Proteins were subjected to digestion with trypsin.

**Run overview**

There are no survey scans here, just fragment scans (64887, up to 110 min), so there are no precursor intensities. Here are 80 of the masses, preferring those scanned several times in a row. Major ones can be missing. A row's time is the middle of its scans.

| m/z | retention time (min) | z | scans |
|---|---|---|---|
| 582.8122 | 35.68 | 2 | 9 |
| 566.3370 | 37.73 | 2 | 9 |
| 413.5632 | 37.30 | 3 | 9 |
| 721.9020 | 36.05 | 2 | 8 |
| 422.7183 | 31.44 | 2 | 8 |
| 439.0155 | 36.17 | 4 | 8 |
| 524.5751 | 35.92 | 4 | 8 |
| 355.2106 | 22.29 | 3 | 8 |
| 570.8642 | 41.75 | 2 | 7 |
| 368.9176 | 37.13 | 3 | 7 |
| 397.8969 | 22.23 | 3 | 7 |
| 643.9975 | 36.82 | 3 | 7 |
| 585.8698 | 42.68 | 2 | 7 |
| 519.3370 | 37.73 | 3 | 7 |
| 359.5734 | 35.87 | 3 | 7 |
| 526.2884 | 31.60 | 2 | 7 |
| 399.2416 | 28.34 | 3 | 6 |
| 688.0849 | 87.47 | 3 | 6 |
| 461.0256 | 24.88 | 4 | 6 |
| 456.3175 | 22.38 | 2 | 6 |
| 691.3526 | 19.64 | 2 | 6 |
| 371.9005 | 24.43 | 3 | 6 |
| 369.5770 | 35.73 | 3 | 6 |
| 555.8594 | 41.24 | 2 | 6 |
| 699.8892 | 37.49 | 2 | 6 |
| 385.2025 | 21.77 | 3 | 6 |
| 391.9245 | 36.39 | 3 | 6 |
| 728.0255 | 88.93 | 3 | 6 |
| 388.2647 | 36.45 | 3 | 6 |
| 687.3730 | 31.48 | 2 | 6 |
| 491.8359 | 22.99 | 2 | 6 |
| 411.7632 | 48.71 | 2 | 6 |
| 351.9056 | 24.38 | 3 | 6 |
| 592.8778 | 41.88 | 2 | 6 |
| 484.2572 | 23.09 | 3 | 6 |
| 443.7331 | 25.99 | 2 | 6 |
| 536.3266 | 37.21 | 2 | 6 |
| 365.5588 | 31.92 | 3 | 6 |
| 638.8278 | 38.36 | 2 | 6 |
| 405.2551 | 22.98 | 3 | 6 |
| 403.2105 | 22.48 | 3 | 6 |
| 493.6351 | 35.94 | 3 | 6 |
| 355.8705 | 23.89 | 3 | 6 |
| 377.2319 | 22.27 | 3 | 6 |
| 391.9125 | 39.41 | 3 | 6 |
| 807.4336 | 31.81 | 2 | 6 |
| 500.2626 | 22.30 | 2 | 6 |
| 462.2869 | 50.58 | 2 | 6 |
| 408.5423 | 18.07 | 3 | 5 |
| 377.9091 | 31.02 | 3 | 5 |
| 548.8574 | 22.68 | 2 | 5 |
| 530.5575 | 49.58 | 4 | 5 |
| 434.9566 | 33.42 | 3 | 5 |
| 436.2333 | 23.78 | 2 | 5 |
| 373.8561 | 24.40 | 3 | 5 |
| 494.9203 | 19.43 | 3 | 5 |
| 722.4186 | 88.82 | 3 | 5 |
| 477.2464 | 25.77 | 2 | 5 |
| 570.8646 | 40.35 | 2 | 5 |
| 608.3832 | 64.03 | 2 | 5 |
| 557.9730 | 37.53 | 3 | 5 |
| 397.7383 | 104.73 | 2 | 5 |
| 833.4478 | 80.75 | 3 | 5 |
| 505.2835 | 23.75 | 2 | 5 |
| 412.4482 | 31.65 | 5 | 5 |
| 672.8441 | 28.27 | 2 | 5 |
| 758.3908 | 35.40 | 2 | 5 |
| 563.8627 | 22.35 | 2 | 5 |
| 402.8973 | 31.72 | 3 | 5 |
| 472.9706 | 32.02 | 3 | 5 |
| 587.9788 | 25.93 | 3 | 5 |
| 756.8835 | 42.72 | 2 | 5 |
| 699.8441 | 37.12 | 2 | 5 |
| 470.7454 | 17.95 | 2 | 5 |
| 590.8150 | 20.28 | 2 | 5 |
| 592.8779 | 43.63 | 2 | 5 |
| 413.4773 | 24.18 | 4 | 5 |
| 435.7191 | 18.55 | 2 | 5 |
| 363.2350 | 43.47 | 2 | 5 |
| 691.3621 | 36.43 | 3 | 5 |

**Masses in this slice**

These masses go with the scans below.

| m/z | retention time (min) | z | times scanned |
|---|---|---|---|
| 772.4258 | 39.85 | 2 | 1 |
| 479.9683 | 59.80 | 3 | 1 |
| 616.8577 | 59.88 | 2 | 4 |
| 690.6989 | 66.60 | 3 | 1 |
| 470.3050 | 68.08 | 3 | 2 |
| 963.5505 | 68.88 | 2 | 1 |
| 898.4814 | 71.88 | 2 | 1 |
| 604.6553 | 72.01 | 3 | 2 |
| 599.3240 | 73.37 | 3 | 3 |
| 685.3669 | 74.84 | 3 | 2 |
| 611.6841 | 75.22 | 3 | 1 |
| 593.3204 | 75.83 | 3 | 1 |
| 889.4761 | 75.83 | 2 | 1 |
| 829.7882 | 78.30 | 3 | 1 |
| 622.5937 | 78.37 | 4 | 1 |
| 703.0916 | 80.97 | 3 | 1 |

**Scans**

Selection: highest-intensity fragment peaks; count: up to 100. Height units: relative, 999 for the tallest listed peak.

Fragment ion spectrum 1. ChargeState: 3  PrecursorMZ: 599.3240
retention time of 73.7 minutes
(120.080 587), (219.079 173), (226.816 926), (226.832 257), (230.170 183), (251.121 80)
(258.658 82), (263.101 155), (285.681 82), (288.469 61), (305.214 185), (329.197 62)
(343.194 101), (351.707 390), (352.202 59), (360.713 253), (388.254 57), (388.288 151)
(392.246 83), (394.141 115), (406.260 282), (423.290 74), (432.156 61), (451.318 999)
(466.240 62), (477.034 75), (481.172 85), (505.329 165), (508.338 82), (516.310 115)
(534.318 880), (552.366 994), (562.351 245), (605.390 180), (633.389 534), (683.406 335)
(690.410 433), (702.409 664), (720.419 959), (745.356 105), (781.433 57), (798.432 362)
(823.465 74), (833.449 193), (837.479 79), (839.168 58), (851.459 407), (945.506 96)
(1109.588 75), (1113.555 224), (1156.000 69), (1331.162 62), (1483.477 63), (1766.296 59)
Fragment matches: y1 = 451.318; y2 = 552.366; y3 = 683.406; y4 = 798.432; y5 = 945.506; b1 = 406.260; b2 = 534.318; b3 = 633.389; b4 = 720.419; b5 = 851.459; b7 = 1113.555; b2-H2O = 516.310; b4-H2O = 702.409; b5-H2O = 833.449; a3 = 605.390; a5 = 823.465; internal SM = 219.079; internal FD = 263.101; internal MFD = 394.141; internal SMFD = 481.172; immonium F = 120.080; cleaved tag = 305.214
Match: (tmtpro)-TQVSMFDMTK(tmtpro)
Confidence: 99%

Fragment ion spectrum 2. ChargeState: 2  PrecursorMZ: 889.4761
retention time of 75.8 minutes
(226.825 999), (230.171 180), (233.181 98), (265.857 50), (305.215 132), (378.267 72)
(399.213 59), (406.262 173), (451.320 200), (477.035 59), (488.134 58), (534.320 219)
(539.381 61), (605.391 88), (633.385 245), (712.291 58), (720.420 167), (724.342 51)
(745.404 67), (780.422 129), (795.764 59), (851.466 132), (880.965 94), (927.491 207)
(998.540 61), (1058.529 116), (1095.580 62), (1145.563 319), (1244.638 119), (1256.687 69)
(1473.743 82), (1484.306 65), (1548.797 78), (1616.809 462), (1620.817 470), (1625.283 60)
Relative to scan 1, this peptide measures about 18.01 Da lighter. Shared peaks include scan 1's b1, b2, b3, b4, b5 and y1. Moved by the same mass: scan 1's y4 to 780.422, y5 to 927.491.
Fragment matches: y1 = 451.320; y4 = 780.422; y5 = 927.491; y6 = 1058.529; y7 = 1145.563; y8 = 1244.638; b1 = 406.262; b2 = 534.320; b3 = 633.385; b4 = 720.420; b5 = 851.466; b6 = 998.540; a1 = 378.267; a3 = 605.391; p-NH3++ = 880.965; cleaved tag = 305.215
Match: (tmtpro)-TQVSMFD(-h2o)MTK(tmtpro)
Confidence: 50%
Other contenders: (tmtpro)-TQVSMFDMT(-h2o)K(tmtpro) - 35%

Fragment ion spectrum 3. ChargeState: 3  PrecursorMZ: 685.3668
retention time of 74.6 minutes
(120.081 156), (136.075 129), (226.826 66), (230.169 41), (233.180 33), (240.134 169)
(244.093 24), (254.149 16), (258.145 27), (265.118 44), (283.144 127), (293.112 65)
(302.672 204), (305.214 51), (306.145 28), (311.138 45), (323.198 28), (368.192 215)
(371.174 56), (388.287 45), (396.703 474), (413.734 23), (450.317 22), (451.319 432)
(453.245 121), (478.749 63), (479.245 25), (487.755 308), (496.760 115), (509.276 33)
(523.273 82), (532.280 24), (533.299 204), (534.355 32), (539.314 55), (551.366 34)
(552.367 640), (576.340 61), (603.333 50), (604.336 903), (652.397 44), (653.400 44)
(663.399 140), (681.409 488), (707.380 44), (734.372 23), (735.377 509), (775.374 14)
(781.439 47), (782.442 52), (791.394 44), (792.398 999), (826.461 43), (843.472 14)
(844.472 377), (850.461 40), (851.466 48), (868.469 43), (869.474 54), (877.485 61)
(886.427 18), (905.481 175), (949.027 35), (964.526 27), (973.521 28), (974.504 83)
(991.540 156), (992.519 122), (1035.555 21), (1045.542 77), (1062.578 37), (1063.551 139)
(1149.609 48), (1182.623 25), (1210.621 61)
Fragment matches: y1 = 451.319; y2 = 552.367; y3 = 681.409; y4 = 844.472; y5 = 991.540; y6 = 1062.578; y7 = 1149.609; b3 = 533.299; b4 = 604.336; b5 = 735.377; b6 = 792.398; b7 = 905.481; b8 = 992.519; b9 = 1063.551; b10 = 1210.621; y2-H2O = 534.355; y3-H2O = 663.399; y4-H2O = 826.461; y4-H2O++ = 413.734; y5-H2O = 973.521; b6-NH3 = 775.374; b8-H2O = 974.504; b9-H2O = 1045.542; a4 = 576.340; a5 = 707.380; a7 = 877.485; a9 = 1035.555; a10 = 1182.623; internal GLS-H2O = 240.134; internal GLS = 258.145; internal YE-CO = 265.118; internal FY-CO = 283.144; internal YE = 293.112; internal SAF = 306.145; internal FY = 311.138; immonium F = 120.081; immonium Y = 136.075; cleaved tag = 305.214
Match: (tmtpro)-GGNAMGLSAFYETK(tmtpro)
Confidence: 99%

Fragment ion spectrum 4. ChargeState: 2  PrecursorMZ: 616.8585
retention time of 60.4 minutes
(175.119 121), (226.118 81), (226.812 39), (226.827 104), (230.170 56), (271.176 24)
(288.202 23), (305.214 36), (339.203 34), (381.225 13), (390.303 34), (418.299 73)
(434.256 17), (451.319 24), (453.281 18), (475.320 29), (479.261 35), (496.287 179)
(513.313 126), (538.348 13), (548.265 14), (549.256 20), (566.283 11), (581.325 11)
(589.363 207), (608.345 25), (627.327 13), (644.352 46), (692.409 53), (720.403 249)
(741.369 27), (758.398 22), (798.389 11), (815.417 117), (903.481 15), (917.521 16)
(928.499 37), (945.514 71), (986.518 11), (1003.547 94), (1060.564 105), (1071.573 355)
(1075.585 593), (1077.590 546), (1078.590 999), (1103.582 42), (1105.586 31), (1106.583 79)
Fragment matches: y1 = 175.119; y2 = 288.202; y4 = 513.313; y5 = 644.352; y6 = 758.398; y7 = 815.417; b1 = 418.299; b2 = 475.320; b3 = 589.363; b4 = 720.403; b6 = 945.514; y2-NH3 = 271.176; y4-NH3 = 496.287; y5-NH3 = 627.327; y6-NH3 = 741.369; y7-NH3 = 798.389; a1 = 390.303; a4 = 692.409; a6 = 917.521; p-NH3++ = 608.345; internal PQI = 339.203; cleaved tag = 305.214
Match: (tmtpro)-LGNMPQIR
Confidence: 99%

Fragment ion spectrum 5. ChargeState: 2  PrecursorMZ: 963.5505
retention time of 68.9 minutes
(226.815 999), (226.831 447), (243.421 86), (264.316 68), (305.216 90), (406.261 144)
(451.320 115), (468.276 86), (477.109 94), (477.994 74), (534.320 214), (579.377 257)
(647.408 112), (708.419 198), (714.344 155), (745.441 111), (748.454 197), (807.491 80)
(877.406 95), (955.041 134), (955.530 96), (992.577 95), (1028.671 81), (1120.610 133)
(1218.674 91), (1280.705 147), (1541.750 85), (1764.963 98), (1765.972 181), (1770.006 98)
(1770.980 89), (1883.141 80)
Fragment matches: y1 = 451.320; y3 = 579.377; y4 = 708.419; y5 = 807.491; y7 = 992.577; b1 = 406.261; b2 = 534.320; b3 = 647.408; b4 = 748.454; b8 = 1218.674; p-NH3++ = 955.041; cleaved tag = 305.216
Match: (tmtpro)-TQLTWNAVEGAK(tmtpro)
Confidence: 99%

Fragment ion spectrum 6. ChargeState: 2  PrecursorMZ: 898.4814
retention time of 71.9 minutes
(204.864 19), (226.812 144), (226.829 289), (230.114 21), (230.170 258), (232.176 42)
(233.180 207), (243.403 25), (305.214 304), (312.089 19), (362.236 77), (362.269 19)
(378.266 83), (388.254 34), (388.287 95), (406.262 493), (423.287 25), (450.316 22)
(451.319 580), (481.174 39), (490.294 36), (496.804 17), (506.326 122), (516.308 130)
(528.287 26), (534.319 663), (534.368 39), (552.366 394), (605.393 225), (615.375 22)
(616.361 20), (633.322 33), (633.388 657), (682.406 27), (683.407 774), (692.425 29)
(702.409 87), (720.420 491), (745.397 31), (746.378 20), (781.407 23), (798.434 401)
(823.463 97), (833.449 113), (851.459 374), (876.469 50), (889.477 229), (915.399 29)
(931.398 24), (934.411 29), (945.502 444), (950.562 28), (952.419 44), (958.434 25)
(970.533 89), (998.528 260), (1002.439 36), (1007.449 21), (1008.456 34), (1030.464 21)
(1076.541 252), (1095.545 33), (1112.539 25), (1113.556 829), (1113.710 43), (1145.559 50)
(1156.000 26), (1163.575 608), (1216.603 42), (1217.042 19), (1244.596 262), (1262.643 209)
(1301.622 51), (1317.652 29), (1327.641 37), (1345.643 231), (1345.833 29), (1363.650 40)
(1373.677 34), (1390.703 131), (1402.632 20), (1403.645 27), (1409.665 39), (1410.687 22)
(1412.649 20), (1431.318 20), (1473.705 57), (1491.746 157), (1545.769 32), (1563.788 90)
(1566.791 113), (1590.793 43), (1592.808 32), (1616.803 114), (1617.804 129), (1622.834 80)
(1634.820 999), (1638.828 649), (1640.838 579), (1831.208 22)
The same neutral mass as scan 1, at another charge, but 2 min earlier. The peaks in common include that scan's b4, b5, b7, y1, y2, y3, y4 and y5.
Fragment matches: y1 = 451.319; y2 = 552.366; y3 = 683.407; y4 = 798.434; y5 = 945.502; y6 = 1076.541; y7 = 1163.575; y8 = 1262.643; y9 = 1390.703; b1 = 406.262; b2 = 534.319; b3 = 633.388; b4 = 720.420; b5 = 851.459; b6 = 998.528; b7 = 1113.556; b8 = 1244.596; b9 = 1345.643; y4-NH3 = 781.407; y7-H2O = 1145.559; y9-NH3 = 1373.677; b2-H2O = 516.308; b3-H2O = 615.375; b3-NH3 = 616.361; b4-H2O = 702.409; b5-H2O = 833.449; b7-H2O = 1095.545; b9-H2O = 1327.641; a1 = 378.266; a2 = 506.326; a3 = 605.393; a4 = 692.425; a5 = 823.463; a6 = 970.533; a8 = 1216.603; a9 = 1317.652; p-H2O++ = 889.477; internal SMFD = 481.174; cleaved tag = 305.214
Match: (tmtpro)-TQVSMFDMTK(tmtpro)
Confidence: 99%

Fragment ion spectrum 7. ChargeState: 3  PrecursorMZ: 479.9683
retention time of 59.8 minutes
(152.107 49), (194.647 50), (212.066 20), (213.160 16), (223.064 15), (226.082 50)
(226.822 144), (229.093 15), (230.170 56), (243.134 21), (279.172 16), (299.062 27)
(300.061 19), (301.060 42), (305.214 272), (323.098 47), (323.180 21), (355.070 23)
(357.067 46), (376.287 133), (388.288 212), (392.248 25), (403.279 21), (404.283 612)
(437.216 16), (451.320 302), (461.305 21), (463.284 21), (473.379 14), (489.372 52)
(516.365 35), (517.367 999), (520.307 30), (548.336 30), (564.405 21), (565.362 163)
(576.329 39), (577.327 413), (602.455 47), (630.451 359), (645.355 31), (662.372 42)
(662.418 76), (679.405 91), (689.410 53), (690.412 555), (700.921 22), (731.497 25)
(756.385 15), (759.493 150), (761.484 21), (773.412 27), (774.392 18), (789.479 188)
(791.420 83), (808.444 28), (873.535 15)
Fragment matches: y1 = 451.320; y2 = 565.362; y3 = 679.405; y4 = 808.444; b1 = 404.283; b2 = 517.367; b3 = 630.451; b4 = 759.493; b5 = 873.535; y2-NH3 = 548.336; y3-NH3 = 662.372; y4-NH3 = 791.420; a1 = 376.287; a2 = 489.372; a3 = 602.455; a4 = 731.497; internal NN = 229.093; internal LE = 243.134; cleaved tag = 305.214
Match: (tmtpro)-VLLENNK(tmtpro)
Confidence: 99%

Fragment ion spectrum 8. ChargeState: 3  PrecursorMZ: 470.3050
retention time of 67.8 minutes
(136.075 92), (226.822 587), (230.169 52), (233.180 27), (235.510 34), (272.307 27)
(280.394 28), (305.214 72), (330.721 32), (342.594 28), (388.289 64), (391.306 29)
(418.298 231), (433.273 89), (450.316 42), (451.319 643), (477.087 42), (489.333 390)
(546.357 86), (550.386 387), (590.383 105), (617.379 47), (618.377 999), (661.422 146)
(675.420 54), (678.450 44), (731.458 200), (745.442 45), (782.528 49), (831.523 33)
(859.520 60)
Fragment matches: y1 = 451.319; y2 = 550.386; y3 = 678.450; b1 = 418.298; b2 = 489.333; b3 = 618.377; b4 = 731.458; b5 = 859.520; y3-NH3 = 661.422; a3 = 590.383; a5 = 831.523; cleaved tag = 305.214
Match: (tmtpro)-LAELQVK(tmtpro)
Confidence: 98%

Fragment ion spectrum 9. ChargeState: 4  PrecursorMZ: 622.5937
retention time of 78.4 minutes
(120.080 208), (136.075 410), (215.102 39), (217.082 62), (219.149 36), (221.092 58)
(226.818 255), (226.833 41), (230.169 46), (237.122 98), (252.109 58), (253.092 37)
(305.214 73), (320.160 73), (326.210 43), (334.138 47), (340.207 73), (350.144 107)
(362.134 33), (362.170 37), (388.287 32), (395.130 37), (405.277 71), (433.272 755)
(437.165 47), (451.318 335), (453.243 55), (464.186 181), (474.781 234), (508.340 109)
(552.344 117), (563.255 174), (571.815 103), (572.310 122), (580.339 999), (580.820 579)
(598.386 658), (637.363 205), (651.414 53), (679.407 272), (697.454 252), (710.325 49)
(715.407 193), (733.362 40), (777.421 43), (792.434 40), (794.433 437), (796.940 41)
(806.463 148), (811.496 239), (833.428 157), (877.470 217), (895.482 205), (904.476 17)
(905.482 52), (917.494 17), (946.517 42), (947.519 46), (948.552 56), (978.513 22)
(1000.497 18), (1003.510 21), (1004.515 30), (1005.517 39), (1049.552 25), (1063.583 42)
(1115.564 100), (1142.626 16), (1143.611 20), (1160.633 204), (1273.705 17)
Fragment matches: y1 = 451.318; y2 = 598.386; y3 = 697.454; y4 = 811.496; y5 = 948.552; y5++ = 474.781; y6 = 1063.583; y7 = 1160.633; y7++ = 580.820; y8++ = 637.363; y10++ = 715.407; y11++ = 796.940; b1 = 433.272; b2 = 580.339; b3 = 679.407; b4 = 794.433; b5 = 895.482; b7 = 1115.564; y7-H2O = 1142.626; y7-NH3 = 1143.611; y7-H2O++ = 571.815; y7-NH3++ = 572.310; b5-H2O = 877.470; a1 = 405.277; a2 = 552.344; a3 = 651.414; internal VD = 215.102; internal DT = 217.082; internal YG = 221.092; internal HN = 252.109; internal DH = 253.092; internal YGV = 320.160; internal PDH = 350.144; internal FVD = 362.170; internal DTYG = 437.165; internal PDHN = 464.186; internal PDHNV = 563.255; internal PDHNVF = 710.325; immonium F = 120.080; immonium Y = 136.075; cleaved tag = 305.214
Match: (tmtpro)-QFVDTYGVIPDHNVFK(tmtpro)
Confidence: 99%

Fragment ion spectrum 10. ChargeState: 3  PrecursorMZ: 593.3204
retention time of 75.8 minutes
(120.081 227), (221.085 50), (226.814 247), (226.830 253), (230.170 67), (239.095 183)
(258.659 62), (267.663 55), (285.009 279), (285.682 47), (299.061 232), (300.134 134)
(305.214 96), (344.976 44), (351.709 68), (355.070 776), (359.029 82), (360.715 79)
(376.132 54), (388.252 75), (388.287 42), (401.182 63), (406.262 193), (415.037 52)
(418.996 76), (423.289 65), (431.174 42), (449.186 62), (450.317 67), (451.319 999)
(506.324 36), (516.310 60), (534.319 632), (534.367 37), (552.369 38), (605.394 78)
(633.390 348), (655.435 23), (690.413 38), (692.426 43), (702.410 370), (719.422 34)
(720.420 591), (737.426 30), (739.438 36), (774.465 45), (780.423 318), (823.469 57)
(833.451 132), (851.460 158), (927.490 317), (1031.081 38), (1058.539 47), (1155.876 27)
Against scan 6, this peptide measures about 18.01 Da lighter. Recurring here: scan 6's b1, b2, b3, b4, b5, y1 and y2. Moved by the same mass: that scan's y4 to 780.423, y5 to 927.490, y6 to 1058.539.
Fragment matches: y1 = 451.319; y2 = 552.369; y4 = 780.423; y5 = 927.490; y6 = 1058.539; b1 = 406.262; b2 = 534.319; b3 = 633.390; b4 = 720.420; b5 = 851.460; b2-H2O = 516.310; b4-H2O = 702.410; b5-H2O = 833.451; a2 = 506.324; a3 = 605.394; a4 = 692.426; a5 = 823.469; internal MFD(-h2o) = 376.132; immonium F = 120.081; cleaved tag = 305.214
Match: (tmtpro)-TQVSMFD(-h2o)MTK(tmtpro)
Confidence: 85%
Other contenders: anything else - 15%

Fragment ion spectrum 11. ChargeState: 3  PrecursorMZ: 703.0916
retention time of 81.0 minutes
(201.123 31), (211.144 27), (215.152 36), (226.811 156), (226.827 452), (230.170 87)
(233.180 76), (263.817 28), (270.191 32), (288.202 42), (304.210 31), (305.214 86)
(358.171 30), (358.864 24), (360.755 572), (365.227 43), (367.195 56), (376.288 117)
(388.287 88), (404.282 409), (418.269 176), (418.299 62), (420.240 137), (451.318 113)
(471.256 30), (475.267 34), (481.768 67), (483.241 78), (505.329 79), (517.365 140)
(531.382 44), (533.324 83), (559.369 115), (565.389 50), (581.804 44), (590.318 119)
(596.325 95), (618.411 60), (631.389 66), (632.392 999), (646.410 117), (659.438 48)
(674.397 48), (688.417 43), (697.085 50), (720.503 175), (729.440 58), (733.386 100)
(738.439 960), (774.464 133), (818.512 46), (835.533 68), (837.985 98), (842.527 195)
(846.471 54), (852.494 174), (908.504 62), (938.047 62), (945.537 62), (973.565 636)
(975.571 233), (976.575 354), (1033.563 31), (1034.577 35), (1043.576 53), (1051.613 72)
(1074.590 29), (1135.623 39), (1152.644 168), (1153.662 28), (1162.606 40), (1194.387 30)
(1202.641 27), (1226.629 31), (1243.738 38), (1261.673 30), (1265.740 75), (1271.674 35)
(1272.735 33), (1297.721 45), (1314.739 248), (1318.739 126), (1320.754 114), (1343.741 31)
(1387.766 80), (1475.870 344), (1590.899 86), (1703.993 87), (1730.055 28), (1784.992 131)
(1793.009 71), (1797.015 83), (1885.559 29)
Fragment matches: y1 = 451.318; y2++ = 304.210; y3 = 720.503; y3++ = 360.755; y4 = 835.533; y4++ = 418.269; y6 = 1051.613; y7 = 1152.644; y8 = 1265.740; y10 = 1475.870; y10++ = 738.439; y11 = 1590.899; y12 = 1703.993; y12++ = 852.494; b1 = 404.282; b2 = 517.365; b3 = 632.392; b4 = 729.440; b5 = 842.527; b9 = 1272.735; b10 = 1387.766; y6-NH3 = 1034.577; y7-NH3 = 1135.623; a1 = 376.288; p-H2O+++ = 697.085; internal PL = 211.144; internal LR = 270.191; cleaved tag = 305.214
Match: (tmtpro)-VLDPLLTTDDLRK(tmtpro)
Confidence: 99%
Likely also present: (tmtpro)-ILQDMGAEVIHLGHNR (3+, m/z 703.05): y4 = 483.241; b2 = 531.382; y5 = 596.325; b3 = 659.438; y6 = 733.386; b4 = 774.464; y7 = 846.471; y8 = 945.537; b7 = 1033.563; b8 = 1162.606; y11 = 1202.641; b9 = 1261.673

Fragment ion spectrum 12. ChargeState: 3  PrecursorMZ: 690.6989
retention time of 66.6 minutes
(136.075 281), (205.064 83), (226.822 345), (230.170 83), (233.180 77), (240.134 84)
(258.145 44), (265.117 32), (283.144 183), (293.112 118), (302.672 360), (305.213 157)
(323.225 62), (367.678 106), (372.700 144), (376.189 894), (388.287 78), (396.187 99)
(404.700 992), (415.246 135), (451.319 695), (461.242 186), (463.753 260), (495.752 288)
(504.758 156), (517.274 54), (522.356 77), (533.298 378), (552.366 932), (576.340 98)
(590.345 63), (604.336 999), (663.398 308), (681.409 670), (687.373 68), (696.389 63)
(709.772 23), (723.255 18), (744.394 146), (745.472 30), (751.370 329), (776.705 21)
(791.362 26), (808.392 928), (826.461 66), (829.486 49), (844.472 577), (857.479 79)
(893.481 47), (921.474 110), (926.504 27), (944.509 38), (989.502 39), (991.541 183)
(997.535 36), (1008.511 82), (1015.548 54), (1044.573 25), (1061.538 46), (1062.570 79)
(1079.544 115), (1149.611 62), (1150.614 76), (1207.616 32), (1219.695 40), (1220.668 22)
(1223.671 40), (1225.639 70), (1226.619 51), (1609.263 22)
Against scan 3, this peptide measures about 16.00 Da heavier. Shared peaks include that scan's b4, y1, y2, y3, y4, y5, y6 and y7. Moved by the same mass: scan 3's b5 to 751.370, b6 to 808.392, b7 to 921.474, b8 to 1008.511, b9 to 1079.544.
Fragment matches: y1 = 451.319; y2 = 552.366; y3 = 681.409; y4 = 844.472; y5 = 991.541; y6 = 1062.570; y7 = 1149.611; b3 = 533.298; b4 = 604.336; b5 = 751.370; b6 = 808.392; b7 = 921.474; b8 = 1008.511; b9 = 1079.544; b10 = 1226.619; y3-H2O = 663.398; y4-H2O = 826.461; y6-H2O = 1044.573; b5-CH4SO = 687.373; b6-CH4SO = 744.394; b6-NH3 = 791.362; b7-CH4SO = 857.479; b8-CH4SO = 944.509; b9-CH4SO = 1015.548; b9-H2O = 1061.538; a4 = 576.340; a7 = 893.481; internal M(ox)G = 205.064; internal GLS-H2O = 240.134; internal GLS = 258.145; internal YE-CO = 265.117; internal YE = 293.112; immonium Y = 136.075; cleaved tag = 305.213; y7 isotope = 1150.614
Match: (tmtpro)-GGNAM(ox)GLSAFYETK(tmtpro)
Confidence: 99%

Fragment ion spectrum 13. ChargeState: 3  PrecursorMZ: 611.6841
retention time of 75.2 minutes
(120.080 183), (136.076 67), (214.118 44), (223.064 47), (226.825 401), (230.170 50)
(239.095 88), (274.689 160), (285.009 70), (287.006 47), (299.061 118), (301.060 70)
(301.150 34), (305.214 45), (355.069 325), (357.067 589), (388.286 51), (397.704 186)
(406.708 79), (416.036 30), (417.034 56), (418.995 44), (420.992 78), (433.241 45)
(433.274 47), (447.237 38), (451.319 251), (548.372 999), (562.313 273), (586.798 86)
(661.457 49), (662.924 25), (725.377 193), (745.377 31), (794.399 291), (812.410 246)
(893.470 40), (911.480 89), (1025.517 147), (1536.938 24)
Fragment matches: y1 = 451.319; y2 = 548.372; y2++ = 274.689; y3 = 661.457; b2 = 433.274; b3 = 562.313; b4 = 725.377; b5 = 812.410; b6 = 911.480; b7 = 1025.517; b5-H2O = 794.399; b6-H2O = 893.470; internal VN = 214.118; internal SVN = 301.150; immonium F = 120.080; immonium Y = 136.076; cleaved tag = 305.214
Match: (tmtpro)-GAEYSVNFLPK(tmtpro)
Confidence: 99%

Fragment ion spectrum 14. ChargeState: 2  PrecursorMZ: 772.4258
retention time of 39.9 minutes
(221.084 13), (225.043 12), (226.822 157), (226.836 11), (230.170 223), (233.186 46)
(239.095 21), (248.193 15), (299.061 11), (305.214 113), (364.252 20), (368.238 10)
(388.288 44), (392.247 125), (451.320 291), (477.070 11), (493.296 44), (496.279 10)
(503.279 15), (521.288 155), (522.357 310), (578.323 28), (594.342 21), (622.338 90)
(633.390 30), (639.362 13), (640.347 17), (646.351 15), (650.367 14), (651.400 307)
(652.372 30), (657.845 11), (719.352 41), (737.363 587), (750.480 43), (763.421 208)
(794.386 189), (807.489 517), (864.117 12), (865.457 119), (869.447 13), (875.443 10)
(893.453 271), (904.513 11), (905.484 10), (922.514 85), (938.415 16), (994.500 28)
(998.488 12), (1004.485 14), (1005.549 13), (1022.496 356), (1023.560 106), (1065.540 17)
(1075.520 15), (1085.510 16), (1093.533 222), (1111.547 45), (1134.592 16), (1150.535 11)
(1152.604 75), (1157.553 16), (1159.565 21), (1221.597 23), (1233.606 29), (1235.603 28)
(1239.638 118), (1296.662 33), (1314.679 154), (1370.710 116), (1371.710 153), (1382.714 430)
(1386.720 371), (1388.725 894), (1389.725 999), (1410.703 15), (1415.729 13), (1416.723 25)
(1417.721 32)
Fragment matches: y1 = 451.320; y2 = 522.357; y3 = 651.400; y5 = 807.489; y6 = 922.514; y7 = 1023.560; y8 = 1152.604; b1 = 392.247; b2 = 521.288; b3 = 622.338; b4 = 737.363; b5 = 794.386; b6 = 893.453; b7 = 1022.496; b8 = 1093.533; y3-H2O = 633.390; y6-H2O = 904.513; y6-NH3 = 905.484; y7-H2O = 1005.549; y8-H2O = 1134.592; b2-H2O = 503.279; b4-H2O = 719.352; b6-H2O = 875.443; b7-H2O = 1004.485; b8-H2O = 1075.520; a1 = 364.252; a2 = 493.296; a3 = 594.342; a6 = 865.457; a7 = 994.500; a8 = 1065.540; p-H2O++ = 763.421; cleaved tag = 305.214
Match: (tmtpro)-SETDGVEAK(tmtpro)
Confidence: 99%

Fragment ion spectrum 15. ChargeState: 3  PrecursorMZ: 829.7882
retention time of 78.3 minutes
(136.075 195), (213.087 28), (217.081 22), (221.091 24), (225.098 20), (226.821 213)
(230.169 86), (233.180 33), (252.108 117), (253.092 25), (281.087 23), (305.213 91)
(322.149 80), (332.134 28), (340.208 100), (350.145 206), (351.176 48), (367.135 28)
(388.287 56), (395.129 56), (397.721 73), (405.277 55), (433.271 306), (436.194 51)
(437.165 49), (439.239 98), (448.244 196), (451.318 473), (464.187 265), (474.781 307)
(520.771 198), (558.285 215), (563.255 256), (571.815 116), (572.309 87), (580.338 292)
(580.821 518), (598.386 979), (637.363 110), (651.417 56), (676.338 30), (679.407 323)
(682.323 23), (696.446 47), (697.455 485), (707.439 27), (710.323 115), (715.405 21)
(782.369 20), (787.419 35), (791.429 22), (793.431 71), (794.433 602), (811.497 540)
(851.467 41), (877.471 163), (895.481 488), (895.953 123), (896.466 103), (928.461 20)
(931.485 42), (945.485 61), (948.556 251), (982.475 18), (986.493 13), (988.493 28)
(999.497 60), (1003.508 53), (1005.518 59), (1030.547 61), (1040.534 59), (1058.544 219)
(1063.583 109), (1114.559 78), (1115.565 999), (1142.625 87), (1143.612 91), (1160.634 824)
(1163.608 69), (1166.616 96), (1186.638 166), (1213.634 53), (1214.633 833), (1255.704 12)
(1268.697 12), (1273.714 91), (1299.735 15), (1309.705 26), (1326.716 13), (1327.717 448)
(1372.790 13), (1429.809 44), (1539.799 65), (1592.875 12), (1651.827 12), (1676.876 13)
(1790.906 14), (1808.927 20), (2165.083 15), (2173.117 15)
The same neutral mass as scan 9, in a different charge state and at about the same time. Shared peaks include scan 9's y4, y5, y5++, y6, y7, y7++, y8++ and y10++.
Fragment matches: y1 = 451.318; y2 = 598.386; y3 = 697.455; y4 = 811.497; y5 = 948.556; y5++ = 474.781; y6 = 1063.583; y7 = 1160.634; y7++ = 580.821; y8 = 1273.714; y8++ = 637.363; y9 = 1372.790; y10 = 1429.809; y10++ = 715.405; y11 = 1592.875; b1 = 433.271; b2 = 580.338; b3 = 679.407; b4 = 794.433; b5 = 895.481; b6 = 1058.544; b7 = 1115.565; b8 = 1214.633; b9 = 1327.717; b11 = 1539.799; b13 = 1790.906; b13++ = 895.953; b14++ = 945.485; y7-H2O = 1142.625; y7-NH3 = 1143.612; y7-H2O++ = 571.815; y7-NH3++ = 572.309; y8-H2O = 1255.704; y13-NH3++ = 896.466; b5-H2O = 877.471; b6-H2O = 1040.534; b9-H2O = 1309.705; a1 = 405.277; a3 = 651.417; a6 = 1030.547; a8 = 1186.638; internal PD = 213.087; internal DT = 217.081; internal YG = 221.091; internal DH-CO = 225.098; internal HN = 252.108; internal DH = 253.092; internal PDH = 350.145; internal HNV = 351.176; internal DHN = 367.135; internal DTYG = 437.165; internal PDHN = 464.187; internal PDHNV = 563.255; internal PDHNVF = 710.323; immonium Y = 136.075; cleaved tag = 305.213
Match: (tmtpro)-QFVDTYGVIPDHNVFK(tmtpro)
Confidence: 99%

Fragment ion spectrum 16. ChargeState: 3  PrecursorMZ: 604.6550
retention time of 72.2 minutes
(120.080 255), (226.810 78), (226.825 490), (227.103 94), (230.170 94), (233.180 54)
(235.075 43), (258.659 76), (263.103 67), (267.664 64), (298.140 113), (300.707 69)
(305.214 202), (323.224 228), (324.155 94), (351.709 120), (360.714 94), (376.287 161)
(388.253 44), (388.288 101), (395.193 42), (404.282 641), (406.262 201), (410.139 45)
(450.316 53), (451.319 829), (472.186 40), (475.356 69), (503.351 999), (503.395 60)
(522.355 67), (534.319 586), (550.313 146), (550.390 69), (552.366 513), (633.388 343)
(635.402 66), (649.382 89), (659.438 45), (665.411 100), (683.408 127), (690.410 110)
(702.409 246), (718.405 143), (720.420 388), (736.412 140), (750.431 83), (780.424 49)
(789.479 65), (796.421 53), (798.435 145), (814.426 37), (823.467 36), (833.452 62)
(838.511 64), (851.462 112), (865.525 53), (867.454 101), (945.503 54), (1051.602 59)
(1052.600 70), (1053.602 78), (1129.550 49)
Compared with scan 1, this peptide measures about 15.99 Da heavier. Shared peaks include that scan's b2, b3, b4, y1, y2, y3, y4 and y5. Moved by the same mass: that scan's b5 to 867.454, b7 to 1129.550.
Fragment matches: y1 = 451.319; y2 = 552.366; y3 = 683.408; y4 = 798.435; y5 = 945.503; b1 = 406.262; b2 = 534.319; b3 = 633.388; b4 = 720.420; b5 = 867.454; b7 = 1129.550; y4-H2O = 780.424; b4-H2O = 702.409; internal SM(ox) = 235.075; internal FD = 263.103; internal M(ox)FD = 410.139; immonium F = 120.080; cleaved tag = 305.214
Match: (tmtpro)-TQVSM(ox)FDMTK(tmtpro)
Confidence: 99%

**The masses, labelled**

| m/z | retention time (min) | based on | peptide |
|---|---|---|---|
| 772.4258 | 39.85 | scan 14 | (tmtpro)-SETDGVEAK(tmtpro) |
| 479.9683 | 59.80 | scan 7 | (tmtpro)-VLLENNK(tmtpro) |
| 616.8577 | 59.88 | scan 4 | (tmtpro)-LGNMPQIR |
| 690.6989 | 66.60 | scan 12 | (tmtpro)-GGNAM(ox)GLSAFYETK(tmtpro) |
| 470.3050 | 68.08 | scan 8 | (tmtpro)-LAELQVK(tmtpro) |
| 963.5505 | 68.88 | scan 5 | (tmtpro)-TQLTWNAVEGAK(tmtpro) |
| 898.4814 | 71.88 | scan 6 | (tmtpro)-TQVSMFDMTK(tmtpro) |
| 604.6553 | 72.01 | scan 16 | (tmtpro)-TQVSM(ox)FDMTK(tmtpro) |
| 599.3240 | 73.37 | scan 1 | (tmtpro)-TQVSMFDMTK(tmtpro) |
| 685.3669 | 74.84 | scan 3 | (tmtpro)-GGNAMGLSAFYETK(tmtpro) |
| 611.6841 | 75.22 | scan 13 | (tmtpro)-GAEYSVNFLPK(tmtpro) |
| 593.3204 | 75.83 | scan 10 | (tmtpro)-TQVSMFD(-h2o)MTK(tmtpro) |
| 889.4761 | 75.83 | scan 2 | (tmtpro)-TQVSMFD(-h2o)MTK(tmtpro) (site uncertain) |
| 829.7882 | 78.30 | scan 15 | (tmtpro)-QFVDTYGVIPDHNVFK(tmtpro) |
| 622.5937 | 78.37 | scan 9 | (tmtpro)-QFVDTYGVIPDHNVFK(tmtpro) |
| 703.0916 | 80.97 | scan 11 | (tmtpro)-VLDPLLTTDDLRK(tmtpro) |